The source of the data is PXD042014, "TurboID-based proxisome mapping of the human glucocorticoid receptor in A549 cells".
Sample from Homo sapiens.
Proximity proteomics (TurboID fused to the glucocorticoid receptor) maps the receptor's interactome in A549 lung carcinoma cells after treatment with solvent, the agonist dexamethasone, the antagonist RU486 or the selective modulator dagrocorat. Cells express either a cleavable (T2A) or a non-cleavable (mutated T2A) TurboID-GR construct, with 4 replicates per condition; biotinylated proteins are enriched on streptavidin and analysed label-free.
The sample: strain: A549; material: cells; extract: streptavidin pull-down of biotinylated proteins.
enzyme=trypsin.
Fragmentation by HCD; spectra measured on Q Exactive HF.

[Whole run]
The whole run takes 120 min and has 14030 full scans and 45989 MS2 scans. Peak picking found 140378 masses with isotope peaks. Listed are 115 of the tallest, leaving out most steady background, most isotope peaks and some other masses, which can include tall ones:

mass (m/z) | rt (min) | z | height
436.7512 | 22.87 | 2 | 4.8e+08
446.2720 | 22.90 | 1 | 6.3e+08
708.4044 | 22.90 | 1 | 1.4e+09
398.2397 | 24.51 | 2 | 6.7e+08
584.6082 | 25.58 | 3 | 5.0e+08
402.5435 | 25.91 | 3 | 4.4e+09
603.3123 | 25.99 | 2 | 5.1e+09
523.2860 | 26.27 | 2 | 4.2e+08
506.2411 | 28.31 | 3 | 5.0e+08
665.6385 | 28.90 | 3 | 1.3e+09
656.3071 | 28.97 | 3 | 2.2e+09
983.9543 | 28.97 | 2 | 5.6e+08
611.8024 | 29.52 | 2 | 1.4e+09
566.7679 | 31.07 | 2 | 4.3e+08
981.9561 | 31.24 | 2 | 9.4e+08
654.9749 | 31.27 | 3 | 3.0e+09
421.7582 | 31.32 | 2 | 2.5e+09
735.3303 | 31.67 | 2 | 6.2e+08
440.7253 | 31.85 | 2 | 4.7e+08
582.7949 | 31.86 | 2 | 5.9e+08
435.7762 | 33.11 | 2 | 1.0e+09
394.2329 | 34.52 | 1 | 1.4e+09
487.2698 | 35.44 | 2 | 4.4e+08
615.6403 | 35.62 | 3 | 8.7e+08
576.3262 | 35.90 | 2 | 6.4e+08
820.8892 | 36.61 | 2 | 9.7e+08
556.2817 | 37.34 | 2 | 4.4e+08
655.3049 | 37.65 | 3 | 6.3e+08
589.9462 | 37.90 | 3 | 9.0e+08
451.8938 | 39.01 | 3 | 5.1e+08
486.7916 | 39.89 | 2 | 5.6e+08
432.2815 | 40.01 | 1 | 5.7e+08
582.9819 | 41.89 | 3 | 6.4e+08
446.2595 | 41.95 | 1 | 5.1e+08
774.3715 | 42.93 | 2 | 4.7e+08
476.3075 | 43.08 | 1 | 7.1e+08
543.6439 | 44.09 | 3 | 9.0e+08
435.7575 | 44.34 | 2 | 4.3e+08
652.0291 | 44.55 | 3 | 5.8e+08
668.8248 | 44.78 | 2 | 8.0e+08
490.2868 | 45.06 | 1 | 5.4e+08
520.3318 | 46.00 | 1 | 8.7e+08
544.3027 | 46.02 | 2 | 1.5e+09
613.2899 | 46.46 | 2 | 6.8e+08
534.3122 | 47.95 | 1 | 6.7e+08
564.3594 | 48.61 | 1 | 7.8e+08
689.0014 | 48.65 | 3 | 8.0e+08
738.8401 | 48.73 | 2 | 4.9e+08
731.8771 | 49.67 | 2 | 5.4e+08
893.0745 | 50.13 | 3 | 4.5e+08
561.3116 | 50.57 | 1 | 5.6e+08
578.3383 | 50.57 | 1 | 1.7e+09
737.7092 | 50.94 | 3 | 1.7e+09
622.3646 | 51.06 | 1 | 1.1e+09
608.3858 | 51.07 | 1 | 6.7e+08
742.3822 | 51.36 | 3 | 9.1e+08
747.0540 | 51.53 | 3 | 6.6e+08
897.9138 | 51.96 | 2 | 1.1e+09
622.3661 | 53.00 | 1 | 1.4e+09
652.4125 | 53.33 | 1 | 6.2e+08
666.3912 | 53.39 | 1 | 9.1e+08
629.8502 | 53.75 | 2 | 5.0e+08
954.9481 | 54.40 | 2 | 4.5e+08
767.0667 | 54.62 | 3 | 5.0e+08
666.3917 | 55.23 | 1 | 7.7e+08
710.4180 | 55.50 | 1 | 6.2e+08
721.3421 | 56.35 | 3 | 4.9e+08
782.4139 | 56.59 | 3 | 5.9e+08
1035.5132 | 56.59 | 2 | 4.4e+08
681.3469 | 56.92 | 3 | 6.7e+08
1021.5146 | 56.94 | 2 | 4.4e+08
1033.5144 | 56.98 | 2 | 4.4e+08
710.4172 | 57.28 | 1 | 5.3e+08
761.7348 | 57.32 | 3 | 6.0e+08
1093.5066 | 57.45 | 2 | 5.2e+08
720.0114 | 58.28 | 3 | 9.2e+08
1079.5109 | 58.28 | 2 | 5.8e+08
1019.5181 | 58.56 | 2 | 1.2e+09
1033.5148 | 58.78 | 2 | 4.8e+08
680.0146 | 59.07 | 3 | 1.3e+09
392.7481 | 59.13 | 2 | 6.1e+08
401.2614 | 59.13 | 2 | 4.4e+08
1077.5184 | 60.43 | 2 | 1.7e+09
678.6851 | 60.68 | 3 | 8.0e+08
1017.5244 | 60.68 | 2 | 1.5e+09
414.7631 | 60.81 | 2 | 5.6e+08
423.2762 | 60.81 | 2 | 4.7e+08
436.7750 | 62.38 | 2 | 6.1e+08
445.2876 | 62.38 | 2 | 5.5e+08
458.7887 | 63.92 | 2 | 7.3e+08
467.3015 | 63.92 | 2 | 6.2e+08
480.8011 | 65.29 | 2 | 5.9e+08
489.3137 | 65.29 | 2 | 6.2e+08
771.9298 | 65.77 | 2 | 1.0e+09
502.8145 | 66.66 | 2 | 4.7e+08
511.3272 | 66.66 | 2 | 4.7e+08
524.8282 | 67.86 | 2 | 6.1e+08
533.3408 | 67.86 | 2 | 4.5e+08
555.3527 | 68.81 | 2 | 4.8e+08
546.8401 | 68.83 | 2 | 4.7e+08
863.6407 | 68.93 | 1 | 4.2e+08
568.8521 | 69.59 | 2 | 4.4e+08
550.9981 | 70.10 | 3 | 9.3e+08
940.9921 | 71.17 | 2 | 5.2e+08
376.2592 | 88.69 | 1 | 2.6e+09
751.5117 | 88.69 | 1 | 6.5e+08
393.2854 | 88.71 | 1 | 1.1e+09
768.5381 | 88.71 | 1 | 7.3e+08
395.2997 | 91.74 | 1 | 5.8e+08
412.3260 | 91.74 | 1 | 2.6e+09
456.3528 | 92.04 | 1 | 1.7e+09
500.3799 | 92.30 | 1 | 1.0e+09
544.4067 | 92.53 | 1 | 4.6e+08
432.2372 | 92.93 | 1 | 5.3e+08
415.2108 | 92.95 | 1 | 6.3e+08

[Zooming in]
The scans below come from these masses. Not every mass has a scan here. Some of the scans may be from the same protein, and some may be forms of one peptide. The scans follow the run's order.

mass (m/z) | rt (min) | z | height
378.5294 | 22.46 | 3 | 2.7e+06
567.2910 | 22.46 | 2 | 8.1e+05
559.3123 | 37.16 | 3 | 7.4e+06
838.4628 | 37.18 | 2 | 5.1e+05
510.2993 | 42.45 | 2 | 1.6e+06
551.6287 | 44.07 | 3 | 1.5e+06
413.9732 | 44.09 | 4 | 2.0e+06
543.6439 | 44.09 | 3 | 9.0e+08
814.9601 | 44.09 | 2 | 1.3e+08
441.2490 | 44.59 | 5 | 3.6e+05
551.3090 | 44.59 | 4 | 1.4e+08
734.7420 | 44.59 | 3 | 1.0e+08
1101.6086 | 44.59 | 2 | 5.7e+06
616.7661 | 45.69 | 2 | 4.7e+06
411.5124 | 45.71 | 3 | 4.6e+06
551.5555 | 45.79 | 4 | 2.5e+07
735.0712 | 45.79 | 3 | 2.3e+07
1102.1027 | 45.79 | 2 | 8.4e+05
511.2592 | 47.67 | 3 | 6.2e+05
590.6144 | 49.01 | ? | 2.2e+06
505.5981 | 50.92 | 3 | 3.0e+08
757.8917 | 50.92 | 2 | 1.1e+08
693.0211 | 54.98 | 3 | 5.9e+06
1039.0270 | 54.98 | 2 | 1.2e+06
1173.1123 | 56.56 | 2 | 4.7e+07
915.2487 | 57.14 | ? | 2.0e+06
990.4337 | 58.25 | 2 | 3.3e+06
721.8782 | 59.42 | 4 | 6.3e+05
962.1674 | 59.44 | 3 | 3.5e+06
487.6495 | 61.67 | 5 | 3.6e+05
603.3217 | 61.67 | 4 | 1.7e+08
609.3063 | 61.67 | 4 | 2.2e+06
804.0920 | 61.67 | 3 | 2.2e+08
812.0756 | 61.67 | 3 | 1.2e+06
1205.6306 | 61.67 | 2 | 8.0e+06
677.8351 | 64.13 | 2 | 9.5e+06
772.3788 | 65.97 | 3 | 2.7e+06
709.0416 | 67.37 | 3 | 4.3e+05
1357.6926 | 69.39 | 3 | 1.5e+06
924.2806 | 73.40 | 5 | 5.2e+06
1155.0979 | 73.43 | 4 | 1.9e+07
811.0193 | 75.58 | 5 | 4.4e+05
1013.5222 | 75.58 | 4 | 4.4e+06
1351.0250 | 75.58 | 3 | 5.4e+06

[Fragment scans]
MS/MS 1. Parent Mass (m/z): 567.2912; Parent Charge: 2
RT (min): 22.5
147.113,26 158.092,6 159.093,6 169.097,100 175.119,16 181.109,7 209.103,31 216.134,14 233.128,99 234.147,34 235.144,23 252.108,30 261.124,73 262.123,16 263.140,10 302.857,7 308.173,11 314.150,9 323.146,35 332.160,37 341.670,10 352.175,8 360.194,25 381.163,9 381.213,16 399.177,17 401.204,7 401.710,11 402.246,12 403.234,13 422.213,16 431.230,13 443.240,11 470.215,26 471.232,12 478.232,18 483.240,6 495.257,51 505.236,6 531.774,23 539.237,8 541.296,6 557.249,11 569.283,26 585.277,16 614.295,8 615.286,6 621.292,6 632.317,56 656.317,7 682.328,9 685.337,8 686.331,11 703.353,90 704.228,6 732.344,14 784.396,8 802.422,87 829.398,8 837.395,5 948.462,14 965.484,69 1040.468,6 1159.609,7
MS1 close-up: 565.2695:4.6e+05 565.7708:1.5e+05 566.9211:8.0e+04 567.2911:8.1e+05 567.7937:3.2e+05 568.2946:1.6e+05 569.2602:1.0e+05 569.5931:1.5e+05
Fragment ions: y1 = 147.113, b2 = 169.097, int AH-CO = 181.109, int AH = 209.103, y2-H2O = 216.134, int PY-CO = 233.128, y2 = 234.147, int YV-CO = 235.144, int HN = 252.108, int PY = 261.124, int YV = 263.140, int VAH = 308.173, b3-H2O = 314.150, int AHN = 323.146, b3 = 332.160, y6 2+ = 352.175, int PYV = 360.194, y3 = 381.213, int HNF = 399.177, y7 2+ = 401.710, a4 = 403.234, int VAHN = 422.213, b4 = 431.230, int AHNF = 470.215, int YVAH = 471.232, y4-NH3 = 478.232, y8 2+ = 483.240, y4 = 495.257, y9 2+ = 531.774, y5-NH3 = 615.286, y5 = 632.317, int PYVAHN = 682.328, y6-H2O = 685.337, y6-NH3 = 686.331, y6 = 703.353, y7 = 802.422, y8-NH3 = 948.462, y8 = 965.484
ID: APYVAHNFSK
Estimated probability: 0.99

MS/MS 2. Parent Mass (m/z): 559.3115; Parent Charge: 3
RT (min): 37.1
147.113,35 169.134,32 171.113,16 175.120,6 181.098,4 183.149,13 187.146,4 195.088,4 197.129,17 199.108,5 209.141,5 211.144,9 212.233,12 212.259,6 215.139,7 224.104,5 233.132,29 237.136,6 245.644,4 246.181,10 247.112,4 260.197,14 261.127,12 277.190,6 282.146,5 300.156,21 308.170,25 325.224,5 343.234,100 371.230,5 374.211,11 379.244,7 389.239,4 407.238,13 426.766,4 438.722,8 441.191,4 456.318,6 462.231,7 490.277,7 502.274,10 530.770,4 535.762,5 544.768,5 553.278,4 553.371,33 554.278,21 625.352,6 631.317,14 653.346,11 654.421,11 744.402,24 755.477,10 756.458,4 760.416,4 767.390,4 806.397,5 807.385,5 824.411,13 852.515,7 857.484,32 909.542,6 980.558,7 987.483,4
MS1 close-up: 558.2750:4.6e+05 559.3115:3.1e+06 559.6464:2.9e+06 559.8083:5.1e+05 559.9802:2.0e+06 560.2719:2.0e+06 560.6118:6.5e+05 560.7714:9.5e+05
Fragment ions: y1 = 147.113, int PV-CO = 169.134, b2 = 171.113, int PT-H2O = 181.098, int PI-CO = 183.149, int GH = 195.088, int PV = 197.129, int PT = 199.108, int HV-CO = 209.141, int PI = 211.144, int HV = 237.136, y2 = 246.181, int VM(+15.99) = 247.112, y5 2+ = 277.190, int PTT-H2O = 282.146, int PTT = 300.156, b3 = 308.170, y3-H2O = 325.224, y3 = 343.234, a4 = 379.244, b4 = 407.238, y8 2+ = 426.766, int GHVM(+15.99) = 441.191, y4 = 456.318, b5-CH4SO = 490.277, b11-H2O 2+ = 553.278, y5 = 553.371, b5 = 554.278, a6 = 625.352, b6 = 653.346, y6 = 654.421, y14-H2O 2+ = 744.402, y7 = 755.477, b8-CH4SO = 760.416, b7 = 767.390, b8-H2O = 806.397, b8-NH3 = 807.385, b8 = 824.411, y8 = 852.515, y9 = 909.542
ID: LGHVM(+15.99)VNGPTTPIPVK
Estimated probability: 0.99

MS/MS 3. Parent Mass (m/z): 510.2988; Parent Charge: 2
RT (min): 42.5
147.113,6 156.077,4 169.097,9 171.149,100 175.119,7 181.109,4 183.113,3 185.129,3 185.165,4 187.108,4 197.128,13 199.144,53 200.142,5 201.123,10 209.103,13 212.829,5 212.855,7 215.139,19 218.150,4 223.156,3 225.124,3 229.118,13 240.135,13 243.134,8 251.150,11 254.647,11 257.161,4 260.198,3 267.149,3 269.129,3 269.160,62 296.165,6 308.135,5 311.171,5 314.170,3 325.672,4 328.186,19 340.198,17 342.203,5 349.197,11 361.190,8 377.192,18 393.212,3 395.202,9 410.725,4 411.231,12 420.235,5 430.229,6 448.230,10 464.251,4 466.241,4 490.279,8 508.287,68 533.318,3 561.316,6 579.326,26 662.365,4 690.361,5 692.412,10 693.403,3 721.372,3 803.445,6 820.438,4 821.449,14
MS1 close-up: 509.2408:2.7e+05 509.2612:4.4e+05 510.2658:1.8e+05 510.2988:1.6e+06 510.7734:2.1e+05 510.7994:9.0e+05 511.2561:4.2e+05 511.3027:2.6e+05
Fragment ions: int AP = 169.097, a2 = 171.149, int AH-CO = 181.109, int IA = 185.129, b2 = 199.144, int VE-CO = 201.123, int AH = 209.103, int EI-CO = 215.139, int EI-H2O = 225.124, int VE = 229.118, int APA = 240.135, int EI = 243.134, y2-H2O = 251.150, y5 2+ = 254.647, y2 = 269.160, int APAA = 311.171, int EIA = 314.170, b3 = 328.186, y3 = 340.198, int VEI = 342.203, int PAAH = 377.192, y4 = 411.231, y5 = 508.287, y6 = 579.326, y7 = 692.412, y8-H2O = 803.445, y8 = 821.449
ID: VVEIAPAAHL
Estimated probability: 0.99

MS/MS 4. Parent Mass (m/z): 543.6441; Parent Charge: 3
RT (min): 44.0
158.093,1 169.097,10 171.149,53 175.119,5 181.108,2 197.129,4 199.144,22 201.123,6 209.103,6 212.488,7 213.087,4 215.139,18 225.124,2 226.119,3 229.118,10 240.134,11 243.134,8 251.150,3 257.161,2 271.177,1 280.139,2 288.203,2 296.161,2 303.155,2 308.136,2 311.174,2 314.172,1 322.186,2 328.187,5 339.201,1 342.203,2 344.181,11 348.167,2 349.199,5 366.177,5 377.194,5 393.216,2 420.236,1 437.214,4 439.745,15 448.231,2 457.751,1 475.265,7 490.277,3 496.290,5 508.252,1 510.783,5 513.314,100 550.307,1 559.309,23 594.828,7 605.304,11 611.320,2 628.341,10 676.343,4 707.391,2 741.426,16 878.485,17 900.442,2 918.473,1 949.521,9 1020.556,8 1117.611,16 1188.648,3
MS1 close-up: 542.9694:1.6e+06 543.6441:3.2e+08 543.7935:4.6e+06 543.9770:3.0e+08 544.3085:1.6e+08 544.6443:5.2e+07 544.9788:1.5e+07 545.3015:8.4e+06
Against scan 3, this peptide measures about 609.33 Da heavier. The peaks in common include that scan's b2 and b3. Shifted by that mass, divided by the ion's charge: scan 3's y2 to 878.485 (y7 here), y3 to 949.521 (y8 here), y4 to 1020.556 (y9 here), y5 to 1117.611 (y10 here), y5 2+ to 559.309 (y10 2+ here).
Fragment ions: y1-NH3 = 158.093, int AP = 169.097, a2 = 171.149, y1 = 175.119, int AH-CO = 181.108, b2 = 199.144, int VE-CO = 201.123, int AH = 209.103, int DP = 213.087, int EI-CO = 215.139, int EI-H2O = 225.124, int PQ = 226.119, int VE = 229.118, int APA = 240.134, int EI = 243.134, int HL = 251.150, y4 2+ = 257.161, y2-NH3 = 271.177, int AAH = 280.139, y2 = 288.203, int EIA-H2O = 296.161, int APAA = 311.174, int EIA = 314.172, int AHL = 322.186, b3 = 328.187, int PQL = 339.201, int VEI = 342.203, int HLD = 366.177, int PAAH = 377.194, int AHLD = 437.214, y7 2+ = 439.745, y8 2+ = 475.265, int PAAHL = 490.277, y4-NH3 = 496.290, y9 2+ = 510.783, y4 = 513.314, y10-H2O 2+ = 550.307, y10 2+ = 559.309, y11 2+ = 594.828, int PAAHLD = 605.304, y5-NH3 = 611.320, y5 = 628.341, y6 = 741.426, y7 = 878.485, y8 = 949.521, y9 = 1020.556, y10 = 1117.611, y11 = 1188.648
ID: VVEIAPAAHLDPQLR
Estimated probability: 0.99

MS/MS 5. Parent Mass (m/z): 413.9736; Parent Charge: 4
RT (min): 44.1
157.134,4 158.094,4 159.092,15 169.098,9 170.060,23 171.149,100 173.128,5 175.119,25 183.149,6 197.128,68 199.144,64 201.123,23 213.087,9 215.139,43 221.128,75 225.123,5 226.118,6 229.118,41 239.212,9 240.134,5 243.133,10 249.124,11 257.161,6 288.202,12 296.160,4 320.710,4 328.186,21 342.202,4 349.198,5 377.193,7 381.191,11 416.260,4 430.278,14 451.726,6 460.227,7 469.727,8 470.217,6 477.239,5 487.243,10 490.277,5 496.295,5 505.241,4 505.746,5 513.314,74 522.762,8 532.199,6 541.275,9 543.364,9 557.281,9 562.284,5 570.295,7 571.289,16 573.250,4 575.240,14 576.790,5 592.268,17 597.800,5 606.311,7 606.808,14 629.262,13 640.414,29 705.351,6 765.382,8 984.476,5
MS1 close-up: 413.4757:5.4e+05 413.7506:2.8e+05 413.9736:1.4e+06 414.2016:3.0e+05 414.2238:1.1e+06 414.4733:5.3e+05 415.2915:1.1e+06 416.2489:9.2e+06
Compared with scan 4, this peptide measures about 23.95 Da heavier. The peaks in common include that scan's b2, b3, y1, y2, y4 and y4 2+. Shifted by that mass, divided by the ion's charge: scan 4's y6 to 765.382, y7 2+ to 451.726, y8 2+ to 487.243, y9 2+ to 522.762, y10 2+ to 571.289.
Fragment ions: y1-NH3 = 158.094, int AP = 169.098, a2 = 171.149, y1 = 175.119, b2 = 199.144, int VE-CO = 201.123, int EI-CO = 215.139, int EI-H2O = 225.123, int PQ = 226.118, int VE = 229.118, int APA = 240.134, int EI = 243.133, y4 2+ = 257.161, y2 = 288.202, b3 = 328.186, int VEI = 342.202, int PAAH = 377.193, y10 3+ = 381.191, y3 = 416.260, y7 2+ = 451.726, y8 2+ = 487.243, int PAAHL = 490.277, y4 = 513.314, y9 2+ = 522.762, y10-H2O 2+ = 562.284, y10 2+ = 571.289, y11-H2O 2+ = 597.800, y11 2+ = 606.808, int PAAHLD(+23.96) = 629.262, y6 = 765.382
ID: VVEIAPAAHLDPQLR and an aluminium ion in place of three protons (+23.958 Da), position not fixed by the fragments
Estimated probability: 0.90

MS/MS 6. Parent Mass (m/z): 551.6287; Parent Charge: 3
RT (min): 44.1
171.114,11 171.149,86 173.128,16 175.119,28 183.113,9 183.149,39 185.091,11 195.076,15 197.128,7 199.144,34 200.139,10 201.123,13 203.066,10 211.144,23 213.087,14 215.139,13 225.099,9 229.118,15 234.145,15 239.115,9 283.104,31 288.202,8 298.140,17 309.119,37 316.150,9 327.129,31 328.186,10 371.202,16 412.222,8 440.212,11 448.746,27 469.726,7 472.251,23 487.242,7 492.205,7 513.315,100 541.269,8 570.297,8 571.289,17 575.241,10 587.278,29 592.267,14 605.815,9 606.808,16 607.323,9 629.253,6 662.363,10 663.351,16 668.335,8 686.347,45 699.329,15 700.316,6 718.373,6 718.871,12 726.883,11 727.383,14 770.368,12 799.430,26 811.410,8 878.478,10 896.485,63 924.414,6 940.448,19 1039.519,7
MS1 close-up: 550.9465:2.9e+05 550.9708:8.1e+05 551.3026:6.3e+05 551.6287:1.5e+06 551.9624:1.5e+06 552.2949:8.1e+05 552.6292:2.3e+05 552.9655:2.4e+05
Same neutral mass as scan 5, at another charge and at about the same time. The peaks in common include scan 5's b2, b3, y1, y2, y4, y8 2+, y10 2+ and y11 2+.
Fragment ions: a2 = 171.149, y1 = 175.119, b2 = 199.144, y2 = 288.202, b3 = 328.186, y8 2+ = 487.242, y4 = 513.315, y10 2+ = 571.289, y11 2+ = 606.808, y12 2+ = 663.351, y13-H2O 2+ = 718.871
ID: VVEIAPAAHLDPQLR with an aluminium ion in place of three protons (+23.958 Da); the site is not settled
Estimated probability: 0.90

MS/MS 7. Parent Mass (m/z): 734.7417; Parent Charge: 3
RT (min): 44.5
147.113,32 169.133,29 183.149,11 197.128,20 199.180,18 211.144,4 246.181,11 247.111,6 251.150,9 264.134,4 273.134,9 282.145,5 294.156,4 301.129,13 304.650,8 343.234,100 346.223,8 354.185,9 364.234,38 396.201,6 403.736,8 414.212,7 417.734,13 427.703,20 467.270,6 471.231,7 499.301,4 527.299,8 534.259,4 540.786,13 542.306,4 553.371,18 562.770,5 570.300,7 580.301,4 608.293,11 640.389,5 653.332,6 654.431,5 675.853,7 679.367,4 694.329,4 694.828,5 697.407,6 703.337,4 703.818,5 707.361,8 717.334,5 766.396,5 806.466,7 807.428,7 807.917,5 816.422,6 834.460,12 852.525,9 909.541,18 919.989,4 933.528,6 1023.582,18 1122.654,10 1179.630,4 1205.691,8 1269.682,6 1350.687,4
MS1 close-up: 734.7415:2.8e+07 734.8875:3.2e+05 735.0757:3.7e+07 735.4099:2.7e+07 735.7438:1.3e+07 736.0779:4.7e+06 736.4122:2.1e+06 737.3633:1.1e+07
Compared with scan 2, the neutral mass is about 526.29 Da heavier. The peaks in common include that scan's y1, y2, y3, y5, y8 and y9. Shifted by that mass: scan 2's b2 to 697.407 (b6 here), b3 to 834.460 (b7 here), b4 to 933.528 (b8 here), b6 to 1179.630 (b10 here), b8 to 1350.687 (b12 here).
Fragment ions: y1 = 147.113, int PV-CO = 169.133, int PI-CO = 183.149, int PV = 197.128, a2 = 199.180, int PI = 211.144, y2 = 246.181, int VM(+15.99) = 247.111, int LH = 251.150, int HY-CO = 273.134, int GHV = 294.156, int HY = 301.129, y3 = 343.234, b3-H2O = 346.223, b3 = 364.234, int LHY = 414.212, b7 2+ = 417.734, b8 2+ = 467.270, int HYLG = 471.231, a4 = 499.301, b4 = 527.299, b9 2+ = 540.786, y5 = 553.371, b5 = 640.389, b12 2+ = 675.853, b6 = 697.407, b14-NH3 2+ = 766.396, a7 = 806.466, b15-H2O 2+ = 816.422, b7 = 834.460, y8 = 852.525, y9 = 909.541, y17 2+ = 919.989, b8 = 933.528, y10 = 1023.582, y11 = 1122.654, b10 = 1179.630, y12-CH4SO = 1205.691, y12 = 1269.682, b12 = 1350.687
ID: LLHYLGHVM(+15.99)VNGPTTPIPVK
Estimated probability: 0.99

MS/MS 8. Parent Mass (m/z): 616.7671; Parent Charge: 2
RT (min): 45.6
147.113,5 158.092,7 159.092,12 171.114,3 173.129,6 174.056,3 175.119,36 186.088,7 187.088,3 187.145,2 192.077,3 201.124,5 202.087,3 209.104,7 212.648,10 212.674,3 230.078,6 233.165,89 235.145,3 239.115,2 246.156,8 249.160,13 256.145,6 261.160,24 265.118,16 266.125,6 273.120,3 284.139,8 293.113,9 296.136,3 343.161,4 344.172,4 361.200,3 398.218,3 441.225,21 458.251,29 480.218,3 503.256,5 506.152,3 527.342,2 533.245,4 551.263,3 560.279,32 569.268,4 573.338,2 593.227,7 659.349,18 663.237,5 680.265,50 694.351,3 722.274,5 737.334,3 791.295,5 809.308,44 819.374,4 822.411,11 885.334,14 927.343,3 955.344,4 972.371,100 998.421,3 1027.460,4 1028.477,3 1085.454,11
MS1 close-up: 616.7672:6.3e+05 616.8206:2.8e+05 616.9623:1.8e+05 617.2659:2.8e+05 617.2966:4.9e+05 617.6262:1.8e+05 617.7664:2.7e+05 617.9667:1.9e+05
Fragment ions: y1-NH3 = 158.092, imm. W = 159.092, y1 = 175.119, a2 = 233.165, int PW-CO = 256.145, b2 = 261.160, int YE-CO = 265.118, int PW = 284.139, int YE = 293.113, y2-NH3 = 344.172, y2 = 361.200, y3-NH3 = 441.225, y3 = 458.251, int C(+119.00)PW = 506.152, y4-NH3 = 663.237, y4 = 680.265, y5-H2O = 791.295, y5 = 809.308, y6-NH3 = 955.344, y6 = 972.371, y7 = 1085.454
ID: FLYEC(+119.00)PWR
Estimated probability: 0.90

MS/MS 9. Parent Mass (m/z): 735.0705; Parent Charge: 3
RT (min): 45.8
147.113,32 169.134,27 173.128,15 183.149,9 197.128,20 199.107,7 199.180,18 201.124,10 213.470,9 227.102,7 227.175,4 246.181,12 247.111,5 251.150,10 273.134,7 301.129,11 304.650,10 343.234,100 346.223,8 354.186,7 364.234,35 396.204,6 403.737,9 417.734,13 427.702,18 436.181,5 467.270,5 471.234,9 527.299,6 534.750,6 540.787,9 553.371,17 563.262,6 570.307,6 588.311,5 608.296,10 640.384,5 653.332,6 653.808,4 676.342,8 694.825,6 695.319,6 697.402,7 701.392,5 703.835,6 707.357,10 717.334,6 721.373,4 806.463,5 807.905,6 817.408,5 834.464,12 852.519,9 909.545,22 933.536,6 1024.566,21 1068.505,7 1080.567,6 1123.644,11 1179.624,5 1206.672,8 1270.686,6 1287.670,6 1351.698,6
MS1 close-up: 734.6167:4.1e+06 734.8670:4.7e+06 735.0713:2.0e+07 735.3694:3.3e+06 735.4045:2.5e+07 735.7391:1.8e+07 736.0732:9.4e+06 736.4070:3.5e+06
Against scan 7, the neutral mass is about 0.99 Da heavier. Shared peaks include that scan's b9 2+, b10, y1, y2, y3, y5, y8 and y9. Moved by the same mass, divided by the ion's charge: that scan's b12 2+ to 676.342, y10 to 1024.566, y11 to 1123.644.
Fragment ions: y1 = 147.113, int PV-CO = 169.134, int PV = 197.128, int PT = 199.107, a2 = 199.180, b2 = 227.175, y2 = 246.181, int VM(+15.99) = 247.111, int LH = 251.150, int HY-CO = 273.134, int HY = 301.129, y3 = 343.234, b3-H2O = 346.223, b3 = 364.234, b7 2+ = 417.734, b8 2+ = 467.270, int HYLG = 471.234, b4 = 527.299, b9 2+ = 540.787, y5 = 553.371, b5 = 640.384, b12 2+ = 676.342, b6 = 697.402, a7 = 806.463, b15-NH3 2+ = 817.408, b7 = 834.464, y8 = 852.519, y9 = 909.545, b8 = 933.536, y10 = 1024.566, b9 = 1080.567, y11 = 1123.644, b10 = 1179.624, y12-CH4SO = 1206.672
ID: LLHYLGHVM(+15.99)VN(+0.98)GPTTPIPVK
Estimated probability: 0.99

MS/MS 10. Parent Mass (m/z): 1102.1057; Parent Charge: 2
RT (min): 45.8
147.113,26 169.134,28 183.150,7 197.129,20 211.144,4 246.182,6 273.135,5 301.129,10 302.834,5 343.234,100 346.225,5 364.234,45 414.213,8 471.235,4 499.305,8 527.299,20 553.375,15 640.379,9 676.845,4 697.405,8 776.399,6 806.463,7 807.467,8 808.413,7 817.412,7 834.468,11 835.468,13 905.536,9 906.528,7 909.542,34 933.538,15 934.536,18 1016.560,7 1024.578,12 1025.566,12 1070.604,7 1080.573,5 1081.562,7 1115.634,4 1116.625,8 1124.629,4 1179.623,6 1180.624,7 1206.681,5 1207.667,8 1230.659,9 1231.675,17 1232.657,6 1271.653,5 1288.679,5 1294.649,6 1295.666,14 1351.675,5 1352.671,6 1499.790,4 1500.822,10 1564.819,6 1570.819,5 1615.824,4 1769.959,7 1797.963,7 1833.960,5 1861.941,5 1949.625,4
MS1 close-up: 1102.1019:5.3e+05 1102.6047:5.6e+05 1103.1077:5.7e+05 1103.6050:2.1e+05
Same neutral mass as scan 9, in a different charge state and at about the same time. Recurring here: that scan's b9, b10, y1, y2, y3, y5, y9 and y10.
Fragment ions: y1 = 147.113, int PV-CO = 169.134, int PI-CO = 183.150, int PV = 197.129, int PI = 211.144, y2 = 246.182, int HY-CO = 273.135, int HY = 301.129, y3 = 343.234, b3-H2O = 346.225, b3 = 364.234, int LHY = 414.213, int HYLG = 471.235, a4 = 499.305, b4 = 527.299, y5 = 553.375, b5 = 640.379, b6 = 697.405, a7 = 806.463, b15-NH3 2+ = 817.412, b7 = 834.468, a8 = 905.536, y9 = 909.542, b8 = 933.538, y10 = 1024.578, b9 = 1080.573, b10-CH4SO = 1115.634, b10 = 1179.623, b10 isotope = 1180.624, y12-CH4SO = 1206.681, b11-CH4SO = 1230.659, b11 = 1294.649, b12 = 1351.675, b12 isotope = 1352.671
ID: LLHYLGHVM(+15.99)VN(+0.98)GPTTPIPVK
Estimated probability: 0.99

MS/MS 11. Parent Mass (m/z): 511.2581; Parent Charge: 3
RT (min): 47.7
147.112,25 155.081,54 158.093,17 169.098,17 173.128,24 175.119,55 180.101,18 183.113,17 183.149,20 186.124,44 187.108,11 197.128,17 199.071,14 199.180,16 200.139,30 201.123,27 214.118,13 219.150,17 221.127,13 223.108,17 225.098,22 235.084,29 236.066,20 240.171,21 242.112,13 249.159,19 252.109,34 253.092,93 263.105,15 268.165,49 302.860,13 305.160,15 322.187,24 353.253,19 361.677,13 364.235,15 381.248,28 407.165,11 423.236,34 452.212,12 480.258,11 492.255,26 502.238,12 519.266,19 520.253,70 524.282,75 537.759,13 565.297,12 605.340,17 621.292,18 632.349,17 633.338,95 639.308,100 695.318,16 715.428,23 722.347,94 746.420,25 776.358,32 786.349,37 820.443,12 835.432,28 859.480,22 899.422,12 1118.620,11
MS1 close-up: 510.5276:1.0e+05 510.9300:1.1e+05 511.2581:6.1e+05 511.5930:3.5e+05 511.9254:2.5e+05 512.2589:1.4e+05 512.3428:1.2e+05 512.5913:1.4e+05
Fragment ions: int PG = 155.081, y1-NH3 = 158.093, y1 = 175.119, a2 = 225.098, b2-H2O = 235.084, b2-NH3 = 236.066, b2 = 253.092, int PGL = 268.165, y2-NH3 = 305.160, y2 = 322.187, int PGLL = 381.248, b4 = 407.165, y3 = 423.236, a5 = 492.255, b5-H2O = 502.238, b5 = 520.253, y4 = 524.282, a6 = 605.340, y5-H2O = 621.292, b6 = 633.338, y5 = 639.308, y6-CH4SO = 722.347, b7 = 746.420, y6 = 786.349, y7-CH4SO = 835.432, y7 = 899.422, y10-CH4SO = 1118.620
ID: N(+0.98)HPGLLLM(+15.99)DTTFR
Estimated probability: 0.98

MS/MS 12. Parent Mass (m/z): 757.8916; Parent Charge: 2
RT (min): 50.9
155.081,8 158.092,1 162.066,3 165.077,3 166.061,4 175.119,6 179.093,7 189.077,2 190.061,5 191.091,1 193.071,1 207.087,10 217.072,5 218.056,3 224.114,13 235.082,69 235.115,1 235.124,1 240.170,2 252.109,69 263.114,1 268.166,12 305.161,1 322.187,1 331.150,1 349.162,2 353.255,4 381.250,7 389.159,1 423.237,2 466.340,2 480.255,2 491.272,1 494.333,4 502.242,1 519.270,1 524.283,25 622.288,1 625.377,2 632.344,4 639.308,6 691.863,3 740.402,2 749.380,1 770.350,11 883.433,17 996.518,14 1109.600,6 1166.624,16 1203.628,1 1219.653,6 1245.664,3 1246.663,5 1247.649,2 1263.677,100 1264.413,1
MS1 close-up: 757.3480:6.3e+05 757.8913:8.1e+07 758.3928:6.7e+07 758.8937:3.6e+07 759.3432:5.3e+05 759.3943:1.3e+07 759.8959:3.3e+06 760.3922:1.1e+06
Relative to scan 11, this peptide measures about 16.98 Da lighter. The peaks in common include that scan's y1, y2, y3, y4 and y5.
Fragment ions: int PG = 155.081, y1-NH3 = 158.092, y1 = 175.119, a2 = 224.114, b2-NH3 = 235.082, b2 = 252.109, int PGL = 268.166, y2-NH3 = 305.161, y2 = 322.187, b3-H2O = 331.150, b3 = 349.162, int PGLL = 381.250, b4-NH3 = 389.159, y3 = 423.237, a5 = 491.272, int PGLLL = 494.333, b5-NH3 = 502.242, b5 = 519.270, y4 = 524.283, y5-NH3 = 622.288, int PGLLLM = 625.377, y5 = 639.308, y12-H2O 2+ = 691.863, parent-NH3 2+ = 749.380, y6 = 770.350, y7 = 883.433, y8 = 996.518, y9 = 1109.600, y10 = 1166.624, y11-H2O = 1245.664, y11-H2O isotope = 1246.663, y11 = 1263.677
ID: NHPGLLLMDTTFR
Estimated probability: 0.99

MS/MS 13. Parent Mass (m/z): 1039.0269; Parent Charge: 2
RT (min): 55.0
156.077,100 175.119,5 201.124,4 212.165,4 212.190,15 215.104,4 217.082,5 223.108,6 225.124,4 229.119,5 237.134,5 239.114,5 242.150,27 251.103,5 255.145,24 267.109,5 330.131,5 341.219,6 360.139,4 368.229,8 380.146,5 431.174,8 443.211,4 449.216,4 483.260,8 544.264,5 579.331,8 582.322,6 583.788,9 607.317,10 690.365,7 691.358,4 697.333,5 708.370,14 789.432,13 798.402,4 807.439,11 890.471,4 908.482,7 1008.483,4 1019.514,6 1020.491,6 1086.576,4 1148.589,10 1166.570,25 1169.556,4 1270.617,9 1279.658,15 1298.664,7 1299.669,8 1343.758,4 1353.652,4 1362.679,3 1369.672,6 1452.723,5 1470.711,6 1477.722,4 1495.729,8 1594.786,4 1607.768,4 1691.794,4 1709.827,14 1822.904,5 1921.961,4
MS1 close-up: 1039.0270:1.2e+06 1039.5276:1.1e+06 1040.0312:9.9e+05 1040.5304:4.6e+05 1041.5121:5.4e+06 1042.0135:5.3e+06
Fragment ions: y1 = 156.077, int TV = 201.124, int DV = 215.104, int TD = 217.082, b2-NH3 = 225.124, int VE = 229.119, y2-H2O = 237.134, int HT = 239.114, b2 = 242.150, y2 = 255.145, int EH = 267.109, int DVD = 330.131, b3 = 341.219, int TEE = 360.139, y3 = 368.229, int TDVD = 431.174, int DVDL = 443.211, y4 = 483.260, y5 = 582.322, b10 2+ = 583.788, b5 = 607.317, b6-H2O = 690.365, b6 = 708.370, b7-H2O = 789.432, y7 = 798.402, b7 = 807.439, b8-H2O = 890.471, b8 = 908.482, b9-H2O = 1019.514, b9-NH3 = 1020.491, b10 = 1166.570, y10 = 1169.556, y11 = 1270.617, b11 = 1279.658, b12-H2O = 1362.679, y12 = 1369.672, y13-H2O = 1452.723, y13 = 1470.711, b13-H2O = 1477.722, b13 = 1495.729, b14 = 1594.786, y14 = 1607.768, b15-H2O = 1691.794, b15 = 1709.827, b16 = 1822.904, b17 = 1921.961
ID: LQVEHTVTEEITDVDLVH
Estimated probability: 0.99

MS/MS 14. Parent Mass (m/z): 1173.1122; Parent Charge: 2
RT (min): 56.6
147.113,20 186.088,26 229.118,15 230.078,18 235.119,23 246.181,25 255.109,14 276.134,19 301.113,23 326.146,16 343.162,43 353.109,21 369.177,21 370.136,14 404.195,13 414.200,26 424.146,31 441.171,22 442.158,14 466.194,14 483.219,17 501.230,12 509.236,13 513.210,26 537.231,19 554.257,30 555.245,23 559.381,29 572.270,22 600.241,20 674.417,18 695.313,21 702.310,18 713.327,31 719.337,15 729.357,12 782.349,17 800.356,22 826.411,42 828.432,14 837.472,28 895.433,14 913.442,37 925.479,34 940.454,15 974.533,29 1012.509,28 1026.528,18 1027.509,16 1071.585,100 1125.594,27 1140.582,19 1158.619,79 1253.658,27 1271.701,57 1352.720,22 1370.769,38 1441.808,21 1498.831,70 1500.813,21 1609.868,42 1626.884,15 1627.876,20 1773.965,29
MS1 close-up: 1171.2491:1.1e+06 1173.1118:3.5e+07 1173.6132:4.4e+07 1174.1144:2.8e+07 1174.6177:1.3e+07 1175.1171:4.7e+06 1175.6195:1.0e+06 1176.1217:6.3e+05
Fragment ions: y1 = 147.113, int NA = 186.088, b2 = 229.118, int DN = 230.078, int PH = 235.119, y2 = 246.181, int FQ = 276.134, int DNA = 301.113, b3 = 343.162, int AFQG = 404.195, b4 = 414.200, b5-H2O = 483.219, b5 = 501.230, int PHYD = 513.210, b6-H2O = 554.257, b6-NH3 = 555.245, y5 = 559.381, b6 = 572.270, int PHYDS = 600.241, b7-NH3 = 702.310, int PHYDSL = 713.327, b7 = 719.337, y7 = 837.472, y8 = 974.533, y9 = 1071.585, y10 = 1158.619, y11 = 1271.701, y12 = 1370.769, y13 = 1441.808, y14 = 1498.831, y15-NH3 = 1609.868, y15 = 1626.884, y15 isotope = 1627.876, y16 = 1773.965
ID: LDNASAFQGAVISPHYDSLLVK
Estimated probability: 0.99

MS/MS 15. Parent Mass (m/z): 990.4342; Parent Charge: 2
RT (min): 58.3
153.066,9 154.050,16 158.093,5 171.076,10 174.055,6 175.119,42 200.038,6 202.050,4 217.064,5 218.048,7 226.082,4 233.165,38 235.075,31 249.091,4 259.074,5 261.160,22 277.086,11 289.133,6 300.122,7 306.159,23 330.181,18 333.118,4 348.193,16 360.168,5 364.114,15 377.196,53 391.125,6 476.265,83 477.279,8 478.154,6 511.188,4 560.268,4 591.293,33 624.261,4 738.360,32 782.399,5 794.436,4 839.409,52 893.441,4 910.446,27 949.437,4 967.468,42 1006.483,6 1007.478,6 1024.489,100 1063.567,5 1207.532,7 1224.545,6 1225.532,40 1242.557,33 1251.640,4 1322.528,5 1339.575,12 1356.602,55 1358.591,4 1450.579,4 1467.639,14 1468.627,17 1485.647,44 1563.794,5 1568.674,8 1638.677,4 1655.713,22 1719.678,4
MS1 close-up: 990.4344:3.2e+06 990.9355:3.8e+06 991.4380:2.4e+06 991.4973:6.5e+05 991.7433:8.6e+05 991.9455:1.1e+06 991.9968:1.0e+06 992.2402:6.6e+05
Fragment ions: y1-NH3 = 158.093, y1 = 175.119, int SM(+15.99)-H2O = 217.064, a2 = 233.165, int SM(+15.99) = 235.075, int M(+15.99)E-CO = 249.091, int M(+15.99)E-H2O = 259.074, b2 = 261.160, int M(+15.99)E = 277.086, y2-NH3 = 289.133, y2 = 306.159, b3-H2O = 330.181, int NW(+31.99) = 333.118, b3 = 348.193, y3-NH3 = 360.168, y3 = 377.196, y4 = 476.265, int FSM(+15.99)E = 511.188, b5-CH4SO = 560.268, y5 = 591.293, y6 = 738.360, y7 = 839.409, y8 = 910.446, y9 = 967.468, y10-H2O = 1006.483, y10-H2O isotope = 1007.478, y10 = 1024.489, y11-H2O = 1224.545, y11-NH3 = 1225.532, y11 = 1242.557, y12-NH3 = 1339.575, y12 = 1356.602, y13-H2O = 1467.639, y13-NH3 = 1468.627, y13 = 1485.647, y14-CH4SO = 1568.674, y15-CH4SO = 1655.713
ID: LFSM(+15.99)ENW(+31.99)GGATFDVAMR
Estimated probability: 0.90

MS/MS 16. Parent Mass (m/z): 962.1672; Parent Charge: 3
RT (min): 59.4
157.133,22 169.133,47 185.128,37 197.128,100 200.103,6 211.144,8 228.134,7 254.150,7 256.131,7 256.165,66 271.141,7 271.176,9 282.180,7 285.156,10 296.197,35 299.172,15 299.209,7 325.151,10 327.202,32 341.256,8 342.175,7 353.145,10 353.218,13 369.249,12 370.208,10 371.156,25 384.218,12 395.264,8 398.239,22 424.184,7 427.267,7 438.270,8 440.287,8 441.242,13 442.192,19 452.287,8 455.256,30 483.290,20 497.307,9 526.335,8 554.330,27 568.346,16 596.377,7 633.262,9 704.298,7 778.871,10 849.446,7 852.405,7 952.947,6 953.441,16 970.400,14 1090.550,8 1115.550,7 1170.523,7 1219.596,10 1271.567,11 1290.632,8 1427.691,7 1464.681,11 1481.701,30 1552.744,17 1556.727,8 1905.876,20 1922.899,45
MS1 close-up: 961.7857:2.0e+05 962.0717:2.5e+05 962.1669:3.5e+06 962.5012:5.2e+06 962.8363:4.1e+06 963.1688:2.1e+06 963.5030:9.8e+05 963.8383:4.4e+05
Fragment ions: a2 = 157.133, b2 = 185.128, int AAG = 200.103, int AGV = 228.134, int GVP = 254.150, int PGT = 256.131, b3 = 256.165, int API = 282.180, int VPV = 296.197, int AAGV = 299.172, int AIAA = 327.202, a4 = 341.256, int GVPV = 353.218, b4 = 369.249, int PGTD = 371.156, int VPVV = 395.264, b5 = 440.287, int PGTDA = 442.192, b7 = 568.346, y5 = 633.262, y6 = 704.298, y18-H2O 2+ = 952.947, y18-NH3 2+ = 953.441, y8 = 970.400, y10 = 1170.523, y11 = 1271.567, y13-NH3 = 1464.681, y13 = 1481.701, y14 = 1552.744, y18-NH3 = 1905.876, y18 = 1922.899
ID: AIAIAAGVPVVPGTDAPITSLHEAHEFSN
Estimated probability: 0.90

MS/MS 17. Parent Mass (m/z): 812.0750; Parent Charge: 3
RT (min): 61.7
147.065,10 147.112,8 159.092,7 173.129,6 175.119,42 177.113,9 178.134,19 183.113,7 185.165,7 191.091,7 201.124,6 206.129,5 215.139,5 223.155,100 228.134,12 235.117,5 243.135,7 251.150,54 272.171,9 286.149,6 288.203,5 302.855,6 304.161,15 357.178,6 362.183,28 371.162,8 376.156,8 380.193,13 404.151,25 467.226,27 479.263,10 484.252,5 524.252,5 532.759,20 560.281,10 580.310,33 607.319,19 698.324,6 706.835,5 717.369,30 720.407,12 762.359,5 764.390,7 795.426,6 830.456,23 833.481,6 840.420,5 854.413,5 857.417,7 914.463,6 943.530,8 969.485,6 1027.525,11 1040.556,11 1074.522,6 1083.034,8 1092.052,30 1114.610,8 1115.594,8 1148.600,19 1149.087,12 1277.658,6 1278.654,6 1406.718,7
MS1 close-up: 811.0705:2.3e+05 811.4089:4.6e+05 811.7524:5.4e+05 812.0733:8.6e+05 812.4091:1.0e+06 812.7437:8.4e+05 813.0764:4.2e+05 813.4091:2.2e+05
Fragment ions: y1 = 175.119, int IE-CO = 215.139, a2 = 223.155, int VQ = 228.134, int IE = 243.135, b2 = 251.150, y2-H2O = 286.149, y2 = 304.161, int EVQ = 357.178, b3-H2O = 362.183, b3 = 380.193, y3 = 467.226, b4 = 479.263, y4 = 580.310, b5 = 607.319, y5 = 717.369, b6 = 720.407, y6 = 830.456, b7 = 833.481, y15 2+ = 914.463, y7 = 943.530, y16-H2O 2+ = 969.485, y8-NH3 = 1040.556, y9 = 1114.610, y19 2+ = 1149.087, y10 = 1277.658, y10 isotope = 1278.654
ID: HIEVQILGDQYGNILHLYER, carrying an aluminium ion in place of three protons (+23.958 Da) at an undetermined site
Estimated probability: 0.90

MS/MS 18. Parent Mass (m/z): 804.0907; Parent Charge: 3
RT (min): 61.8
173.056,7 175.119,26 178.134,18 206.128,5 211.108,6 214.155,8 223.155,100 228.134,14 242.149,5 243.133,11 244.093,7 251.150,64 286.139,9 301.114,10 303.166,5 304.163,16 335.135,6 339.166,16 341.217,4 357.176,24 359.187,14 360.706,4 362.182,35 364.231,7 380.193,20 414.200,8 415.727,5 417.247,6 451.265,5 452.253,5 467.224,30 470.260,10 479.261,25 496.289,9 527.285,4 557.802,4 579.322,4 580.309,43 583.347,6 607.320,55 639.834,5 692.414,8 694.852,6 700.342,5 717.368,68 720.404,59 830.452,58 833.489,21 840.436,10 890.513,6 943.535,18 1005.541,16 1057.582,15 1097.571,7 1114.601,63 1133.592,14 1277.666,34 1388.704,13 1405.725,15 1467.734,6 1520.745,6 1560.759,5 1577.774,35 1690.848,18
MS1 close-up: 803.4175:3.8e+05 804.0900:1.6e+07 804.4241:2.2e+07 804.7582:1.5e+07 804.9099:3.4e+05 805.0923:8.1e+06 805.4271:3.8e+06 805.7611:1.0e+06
Relative to scan 17, the neutral mass is about 23.95 Da lighter. Shared peaks include scan 17's y2, y3, y4, y5, y6, y7, y9 and y10.
Fragment ions: int GD = 173.056, y1 = 175.119, int QI-CO = 214.155, a2 = 223.155, int VQ = 228.134, int QI = 242.149, int IE = 243.133, int DQ = 244.093, b2 = 251.150, int LGD = 286.139, int GDQ = 301.114, y2 = 304.163, int YGN = 335.135, int EVQ-H2O = 339.166, int VQI = 341.217, int EVQ = 357.176, y5 2+ = 359.187, b6 2+ = 360.706, b3-H2O = 362.182, b3 = 380.193, int LGDQ = 414.200, y6 2+ = 415.727, b7 2+ = 417.247, a4 = 451.265, y3 = 467.224, int IEVQ = 470.260, b4 = 479.261, y9 2+ = 557.802, a5 = 579.322, y4 = 580.309, b5 = 607.320, b11-H2O 2+ = 639.834, a6 = 692.414, y11-NH3 2+ = 694.852, y5-NH3 = 700.342, y5 = 717.368, b6 = 720.404, y6 = 830.452, b7 = 833.489, b8 = 890.513, y7 = 943.535, b9 = 1005.541, y8 = 1057.582, y9-NH3 = 1097.571, y9 = 1114.601, b10 = 1133.592, y10 = 1277.666, y11-NH3 = 1388.704, y11 = 1405.725, b13 = 1467.734, y12 = 1520.745, y13-NH3 = 1560.759, y13 = 1577.774, y14 = 1690.848
ID: HIEVQILGDQYGNILHLYER
Estimated probability: 0.99

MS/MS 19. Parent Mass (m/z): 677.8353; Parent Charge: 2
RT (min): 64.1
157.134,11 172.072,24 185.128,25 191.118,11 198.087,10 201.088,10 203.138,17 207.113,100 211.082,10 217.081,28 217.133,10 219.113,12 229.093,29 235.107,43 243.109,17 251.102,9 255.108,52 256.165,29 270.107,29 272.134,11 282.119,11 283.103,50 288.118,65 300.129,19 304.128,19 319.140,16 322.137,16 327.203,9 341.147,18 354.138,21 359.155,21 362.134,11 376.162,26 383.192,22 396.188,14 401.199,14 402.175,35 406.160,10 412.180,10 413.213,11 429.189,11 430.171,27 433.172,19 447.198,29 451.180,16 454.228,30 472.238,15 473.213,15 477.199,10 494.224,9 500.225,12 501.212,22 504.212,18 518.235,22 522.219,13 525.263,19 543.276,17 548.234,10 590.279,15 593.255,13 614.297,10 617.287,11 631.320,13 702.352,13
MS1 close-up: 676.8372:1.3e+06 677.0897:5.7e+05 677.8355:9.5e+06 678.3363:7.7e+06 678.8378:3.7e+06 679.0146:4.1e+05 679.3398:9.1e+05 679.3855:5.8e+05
Fragment ions: y2-H2O = 185.128, y2 = 203.138, a2 = 207.113, int GNG = 229.093, b2 = 235.107, int NGA = 243.109, int ALA = 256.165, int SEA-H2O = 270.107, int SEA = 288.118, int GNGA = 300.129, b3-H2O = 304.128, int FGN = 319.140, b3 = 322.137, int ALAA = 327.203, int FGNG = 376.162, int SEAL = 401.199, b4-H2O = 433.172, b4 = 451.180, a5 = 494.224, b5-H2O = 504.212, b5 = 522.219, b6-H2O = 617.287
ID: AYSEALAAFGNGAL
Estimated probability: 0.80

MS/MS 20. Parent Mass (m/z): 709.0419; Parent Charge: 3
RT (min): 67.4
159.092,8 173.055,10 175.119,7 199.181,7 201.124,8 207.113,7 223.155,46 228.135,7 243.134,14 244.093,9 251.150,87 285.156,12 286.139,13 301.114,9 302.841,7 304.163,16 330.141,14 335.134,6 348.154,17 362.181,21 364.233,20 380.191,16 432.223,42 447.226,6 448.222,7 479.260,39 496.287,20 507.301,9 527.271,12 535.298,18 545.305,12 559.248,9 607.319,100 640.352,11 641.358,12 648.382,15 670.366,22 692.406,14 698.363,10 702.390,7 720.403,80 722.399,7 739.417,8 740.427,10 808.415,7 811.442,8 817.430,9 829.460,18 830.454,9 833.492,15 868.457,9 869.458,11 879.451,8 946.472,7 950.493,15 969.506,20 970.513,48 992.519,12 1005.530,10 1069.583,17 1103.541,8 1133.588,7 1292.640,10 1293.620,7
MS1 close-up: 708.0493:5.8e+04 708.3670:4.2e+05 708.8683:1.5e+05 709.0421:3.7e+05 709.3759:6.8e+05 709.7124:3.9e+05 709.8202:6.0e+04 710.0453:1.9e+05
Relative to scan 18, this peptide measures about 285.15 Da lighter. Shared peaks include scan 18's b2, b3, b4, b5, b6, b7, b9 and b10. Moved by the same mass: that scan's y5 to 432.223 (y3 here), y6 to 545.305 (y4 here), y9 to 829.460 (y7 here), y10 to 992.519 (y8 here), y13 to 1292.640 (y11 here).
Fragment ions: int GD = 173.055, a2 = 223.155, int VQ = 228.135, int IE = 243.134, int DQ = 244.093, b2 = 251.150, int GNI = 285.156, int LGD = 286.139, int GDQ = 301.114, b5 2+ = 304.163, int YGN = 335.134, b3-H2O = 362.181, int ILH = 364.233, b3 = 380.191, y3 = 432.223, b4 = 479.260, y4 = 545.305, b5 = 607.319, a6 = 692.406, b6-H2O = 702.390, b6 = 720.403, y7 = 829.460, b7 = 833.492, y8 = 992.519, b9 = 1005.530, y9-NH3 = 1103.541, b10 = 1133.588, y11 = 1292.640
ID: HIEVQILGDQYGNILHLY
Estimated probability: 0.99

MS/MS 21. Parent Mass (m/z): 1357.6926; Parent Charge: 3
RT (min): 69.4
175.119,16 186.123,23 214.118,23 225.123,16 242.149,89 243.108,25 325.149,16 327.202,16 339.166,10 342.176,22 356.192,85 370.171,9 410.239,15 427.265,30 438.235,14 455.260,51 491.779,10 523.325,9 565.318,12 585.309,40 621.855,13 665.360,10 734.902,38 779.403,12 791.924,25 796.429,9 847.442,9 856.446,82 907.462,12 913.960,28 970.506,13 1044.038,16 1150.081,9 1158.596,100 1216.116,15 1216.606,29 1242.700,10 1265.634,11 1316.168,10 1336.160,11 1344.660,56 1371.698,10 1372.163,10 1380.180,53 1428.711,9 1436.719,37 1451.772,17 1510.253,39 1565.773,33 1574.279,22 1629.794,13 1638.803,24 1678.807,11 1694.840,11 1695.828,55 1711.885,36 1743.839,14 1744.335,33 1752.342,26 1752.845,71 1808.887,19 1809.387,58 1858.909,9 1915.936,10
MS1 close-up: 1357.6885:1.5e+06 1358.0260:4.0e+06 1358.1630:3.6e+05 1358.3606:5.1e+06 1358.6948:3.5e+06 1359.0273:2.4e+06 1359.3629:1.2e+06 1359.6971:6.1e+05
Fragment ions: y1 = 175.119, int NV-CO = 186.123, int NV = 214.118, b2-NH3 = 225.123, b2 = 242.149, int QN = 243.108, int NVL = 327.202, b3-NH3 = 339.166, int QNV = 342.176, b3 = 356.192, a4 = 427.265, b4-NH3 = 438.235, b4 = 455.260, y8 2+ = 491.779, y9 2+ = 565.318, y5 = 585.309, y10 2+ = 621.855, b6-NH3 = 665.360, y12 2+ = 734.902, b7-NH3 = 779.403, y13 2+ = 791.924, b7 = 796.429, y14-H2O 2+ = 847.442, y14 2+ = 856.446, b8-NH3 = 907.462, y15 2+ = 913.960, y16 2+ = 970.506, y17 2+ = 1044.038, y19-NH3 2+ = 1150.081, y19 2+ = 1158.596, y20 2+ = 1216.116, y10 = 1242.700, y21 2+ = 1265.634, y22 2+ = 1316.168, y23-NH3 2+ = 1336.160, y23 2+ = 1344.660, y24 2+ = 1380.180, y25 2+ = 1436.719, y12-NH3 = 1451.772, y26 2+ = 1510.253, y27-NH3 2+ = 1565.773, y27 2+ = 1574.279, y28-NH3 2+ = 1629.794, y14-NH3 = 1694.840, y14 = 1711.885, y30-NH3 2+ = 1743.839, y30-NH3 2+ isotope = 1744.335, y30 2+ = 1752.342, y30 2+ isotope = 1752.845, y31 2+ = 1808.887, y31 2+ isotope = 1809.387
ID: LQNVLNNQQFLAGTVDTQFIDENPELFQLRPAQNR
Estimated probability: 0.99

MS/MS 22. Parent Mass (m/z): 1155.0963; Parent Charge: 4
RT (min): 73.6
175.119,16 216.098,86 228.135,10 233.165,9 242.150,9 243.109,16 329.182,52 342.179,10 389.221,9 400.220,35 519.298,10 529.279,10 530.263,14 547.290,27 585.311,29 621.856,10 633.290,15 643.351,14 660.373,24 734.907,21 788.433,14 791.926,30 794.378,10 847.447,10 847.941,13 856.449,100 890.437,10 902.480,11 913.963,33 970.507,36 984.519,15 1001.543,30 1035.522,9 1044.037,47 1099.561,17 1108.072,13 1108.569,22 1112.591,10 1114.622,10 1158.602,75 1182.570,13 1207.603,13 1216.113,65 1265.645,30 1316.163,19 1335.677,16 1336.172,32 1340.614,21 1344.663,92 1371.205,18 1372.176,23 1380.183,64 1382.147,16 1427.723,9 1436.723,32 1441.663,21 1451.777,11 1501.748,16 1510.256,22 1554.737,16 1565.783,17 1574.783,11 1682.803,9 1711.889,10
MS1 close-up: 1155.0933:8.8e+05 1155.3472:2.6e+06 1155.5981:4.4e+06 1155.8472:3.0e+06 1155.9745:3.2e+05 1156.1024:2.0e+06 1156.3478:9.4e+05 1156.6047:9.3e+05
Against scan 21, this peptide measures about 546.30 Da heavier. Recurring here: scan 21's y19 2+, y20 2+, y21 2+, y22 2+, y23 2+, y24 2+, y25 2+ and y26 2+. Shifted by that mass: scan 21's b2 to 788.433 (b7 here), b3 to 902.480 (b8 here), b4 to 1001.543 (b9 here).
Fragment ions: y1 = 175.119, b2 = 216.098, int NI = 228.135, int LQ = 242.150, int QN = 243.109, b3 = 329.182, int QNV = 342.179, int FLQ = 389.221, b4 = 400.220, b5-H2O = 529.279, b5-NH3 = 530.263, b5 = 547.290, y5 = 585.311, y10 2+ = 621.856, b6-NH3 = 643.351, b6 = 660.373, y12 2+ = 734.907, b7 = 788.433, y13 2+ = 791.926, y14-H2O 2+ = 847.447, y14-NH3 2+ = 847.941, y14 2+ = 856.449, b8 = 902.480, y15 2+ = 913.963, y16 2+ = 970.507, b9-NH3 = 984.519, b9 = 1001.543, y17-NH3 2+ = 1035.522, y17 2+ = 1044.037, y18-NH3 2+ = 1099.561, y18 2+ = 1108.072, y18 2+ isotope = 1108.569, y9-NH3 = 1112.591, b10 = 1114.622, y19 2+ = 1158.602, y20-NH3 2+ = 1207.603, y20 2+ = 1216.113, y21 2+ = 1265.645, y22 2+ = 1316.163, y23-H2O 2+ = 1335.677, y23-NH3 2+ = 1336.172, y23 2+ = 1344.663, y24-H2O 2+ = 1371.205, y24 2+ = 1380.183, y25-H2O 2+ = 1427.723, y25 2+ = 1436.723, y12-NH3 = 1451.777, y26-NH3 2+ = 1501.748, y26 2+ = 1510.256, y27-NH3 2+ = 1565.783, y14 = 1711.889
ID: TNIAFLQNVLNNQQFLAGTVDTQFIDENPELFQLRPAQNR
Estimated probability: 0.99

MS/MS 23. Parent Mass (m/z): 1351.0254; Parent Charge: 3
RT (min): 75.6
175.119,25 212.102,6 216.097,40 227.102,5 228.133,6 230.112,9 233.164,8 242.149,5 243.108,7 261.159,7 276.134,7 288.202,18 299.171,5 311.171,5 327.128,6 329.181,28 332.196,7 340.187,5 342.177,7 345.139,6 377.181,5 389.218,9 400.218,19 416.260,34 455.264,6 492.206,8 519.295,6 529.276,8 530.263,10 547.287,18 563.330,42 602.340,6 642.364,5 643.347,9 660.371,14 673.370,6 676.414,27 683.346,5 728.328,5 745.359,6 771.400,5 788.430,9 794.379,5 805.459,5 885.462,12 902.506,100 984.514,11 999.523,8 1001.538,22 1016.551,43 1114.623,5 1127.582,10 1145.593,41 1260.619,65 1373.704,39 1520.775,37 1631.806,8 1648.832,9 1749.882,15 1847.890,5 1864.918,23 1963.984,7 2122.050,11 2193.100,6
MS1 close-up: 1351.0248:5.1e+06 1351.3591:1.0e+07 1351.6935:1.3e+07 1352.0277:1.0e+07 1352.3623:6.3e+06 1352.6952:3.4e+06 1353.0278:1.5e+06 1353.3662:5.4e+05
Against scan 22, the neutral mass is about 566.30 Da lighter. Recurring here: that scan's b3, b4, b5, b6, b7, b9, b10 and y1. Moved by the same mass: that scan's y14 to 1145.593 (y9 here).
Fragment ions: y1 = 175.119, int NP = 212.102, b2 = 216.097, int PE = 227.102, int NI = 228.133, int TQ = 230.112, int FL-CO = 233.164, int LQ = 242.149, int QN = 243.108, int FL = 261.159, int QF = 276.134, y2 = 288.202, int NIA = 299.171, b3-H2O = 311.171, int DTQ-H2O = 327.128, b3 = 329.181, int IAF = 332.196, int PEL = 340.187, int QNV = 342.177, int DTQ = 345.139, int TQF = 377.181, int FLQ = 389.218, b4 = 400.218, y3 = 416.260, int LQNV = 455.264, int DTQF = 492.206, a5 = 519.295, b5-H2O = 529.276, b5-NH3 = 530.263, b5 = 547.287, y4 = 563.330, b6-H2O = 642.364, b6-NH3 = 643.347, b6 = 660.371, y5 = 676.414, b7-NH3 = 771.400, b7 = 788.430, y6 = 805.459, y7 = 902.506, b9-NH3 = 984.514, y8-NH3 = 999.523, b9 = 1001.538, y8 = 1016.551, b10 = 1114.623, y9-H2O = 1127.582, y9 = 1145.593, y10 = 1260.619, y11 = 1373.704, y12 = 1520.775, y13-NH3 = 1631.806, y13 = 1648.832, y14 = 1749.882, y15-NH3 = 1847.890, y15 = 1864.918, y16 = 1963.984, y18 = 2122.050
ID: TNIAFLQNVLNNQQFLAGTVDTQFIDENPELFQLR
Estimated probability: 0.99

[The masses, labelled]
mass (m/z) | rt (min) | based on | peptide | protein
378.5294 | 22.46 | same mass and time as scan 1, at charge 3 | APYVAHNFSK | PC
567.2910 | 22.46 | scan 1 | APYVAHNFSK | PC
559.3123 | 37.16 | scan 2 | LGHVM(+15.99)VNGPTTPIPVK | PC
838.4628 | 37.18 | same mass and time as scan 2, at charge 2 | LGHVM(+15.99)VNGPTTPIPVK | PC
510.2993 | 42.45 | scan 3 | VVEIAPAAHL | PC
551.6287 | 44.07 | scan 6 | VVEIAPAAHLDPQLR + an aluminium ion in place of three protons (+23.958 Da) (site open) | PC
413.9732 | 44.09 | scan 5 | VVEIAPAAHLDPQLR and an aluminium ion in place of three protons (+23.958 Da), position not fixed by the fragments | PC
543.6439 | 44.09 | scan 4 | VVEIAPAAHLDPQLR | PC
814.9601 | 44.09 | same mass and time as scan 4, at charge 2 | VVEIAPAAHLDPQLR | PC
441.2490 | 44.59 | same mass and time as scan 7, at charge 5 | LLHYLGHVM(+15.99)VNGPTTPIPVK | PC
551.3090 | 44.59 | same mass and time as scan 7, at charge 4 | LLHYLGHVM(+15.99)VNGPTTPIPVK | PC
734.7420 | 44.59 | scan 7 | LLHYLGHVM(+15.99)VNGPTTPIPVK | PC
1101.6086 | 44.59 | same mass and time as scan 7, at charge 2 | LLHYLGHVM(+15.99)VNGPTTPIPVK | PC
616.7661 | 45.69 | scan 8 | FLYEC(+119.00)PWR | PC
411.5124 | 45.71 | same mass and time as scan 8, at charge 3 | FLYEC(+119.00)PWR | PC
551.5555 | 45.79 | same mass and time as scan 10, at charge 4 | LLHYLGHVM(+15.99)VN(+0.98)GPTTPIPVK | PC
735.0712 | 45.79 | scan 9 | LLHYLGHVM(+15.99)VN(+0.98)GPTTPIPVK | PC
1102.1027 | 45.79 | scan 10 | LLHYLGHVM(+15.99)VN(+0.98)GPTTPIPVK | PC
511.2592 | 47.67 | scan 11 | N(+0.98)HPGLLLM(+15.99)DTTFR | PC
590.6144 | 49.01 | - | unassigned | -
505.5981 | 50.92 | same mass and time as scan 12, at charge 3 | NHPGLLLMDTTFR | PC
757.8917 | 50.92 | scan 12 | NHPGLLLMDTTFR | PC
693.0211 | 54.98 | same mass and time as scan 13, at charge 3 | LQVEHTVTEEITDVDLVH | PC
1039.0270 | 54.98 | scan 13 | LQVEHTVTEEITDVDLVH | PC
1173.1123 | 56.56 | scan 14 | LDNASAFQGAVISPHYDSLLVK | PC
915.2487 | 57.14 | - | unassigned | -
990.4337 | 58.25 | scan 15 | LFSM(+15.99)ENW(+31.99)GGATFDVAMR | PC
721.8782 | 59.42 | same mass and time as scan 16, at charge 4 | AIAIAAGVPVVPGTDAPITSLHEAHEFSN | PC
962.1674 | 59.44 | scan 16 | AIAIAAGVPVVPGTDAPITSLHEAHEFSN | PC
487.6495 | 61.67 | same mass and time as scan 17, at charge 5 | HIEVQILGDQYGNILHLYER plus an aluminium ion in place of three protons (+23.958 Da), site not determined | PC
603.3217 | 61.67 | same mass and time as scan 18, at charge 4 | HIEVQILGDQYGNILHLYER | PC
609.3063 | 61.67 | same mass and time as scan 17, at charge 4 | HIEVQILGDQYGNILHLYER with an aluminium ion in place of three protons (+23.958 Da); the site is not settled | PC
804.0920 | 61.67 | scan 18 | HIEVQILGDQYGNILHLYER | PC
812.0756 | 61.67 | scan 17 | HIEVQILGDQYGNILHLYER with an aluminium ion in place of three protons (+23.958 Da); the site is not settled | PC
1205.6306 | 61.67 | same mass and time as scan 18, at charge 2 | HIEVQILGDQYGNILHLYER | PC
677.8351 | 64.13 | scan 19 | AYSEALAAFGNGAL (uncertain) | PC, if the peptide is right
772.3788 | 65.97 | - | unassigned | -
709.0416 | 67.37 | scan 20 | HIEVQILGDQYGNILHLY | PC
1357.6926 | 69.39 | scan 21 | LQNVLNNQQFLAGTVDTQFIDENPELFQLRPAQNR | PC
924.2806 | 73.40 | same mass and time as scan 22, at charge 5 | TNIAFLQNVLNNQQFLAGTVDTQFIDENPELFQLRPAQNR | PC
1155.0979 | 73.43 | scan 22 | TNIAFLQNVLNNQQFLAGTVDTQFIDENPELFQLRPAQNR | PC
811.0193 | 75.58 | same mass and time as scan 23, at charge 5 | TNIAFLQNVLNNQQFLAGTVDTQFIDENPELFQLR | PC
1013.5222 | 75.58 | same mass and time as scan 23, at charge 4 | TNIAFLQNVLNNQQFLAGTVDTQFIDENPELFQLR | PC
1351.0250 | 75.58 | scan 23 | TNIAFLQNVLNNQQFLAGTVDTQFIDENPELFQLR | PC

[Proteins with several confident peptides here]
- Scans 1, 2, 3, 4, 5, 6, 7, 8, 9, 10, 11, 12, 13, 14, 15, 16, 17, 18, 20, 21, 22 and 23: 16 peptides of Pyruvate carboxylase, mitochondrial (PC, P11498). These scans cover residues 157-185, 244-263, 274-288, 329-346, 407-428, 457-496, 500-519, 559-571 and 591-625 of its 1178 residues. Scan 19 may belong here too.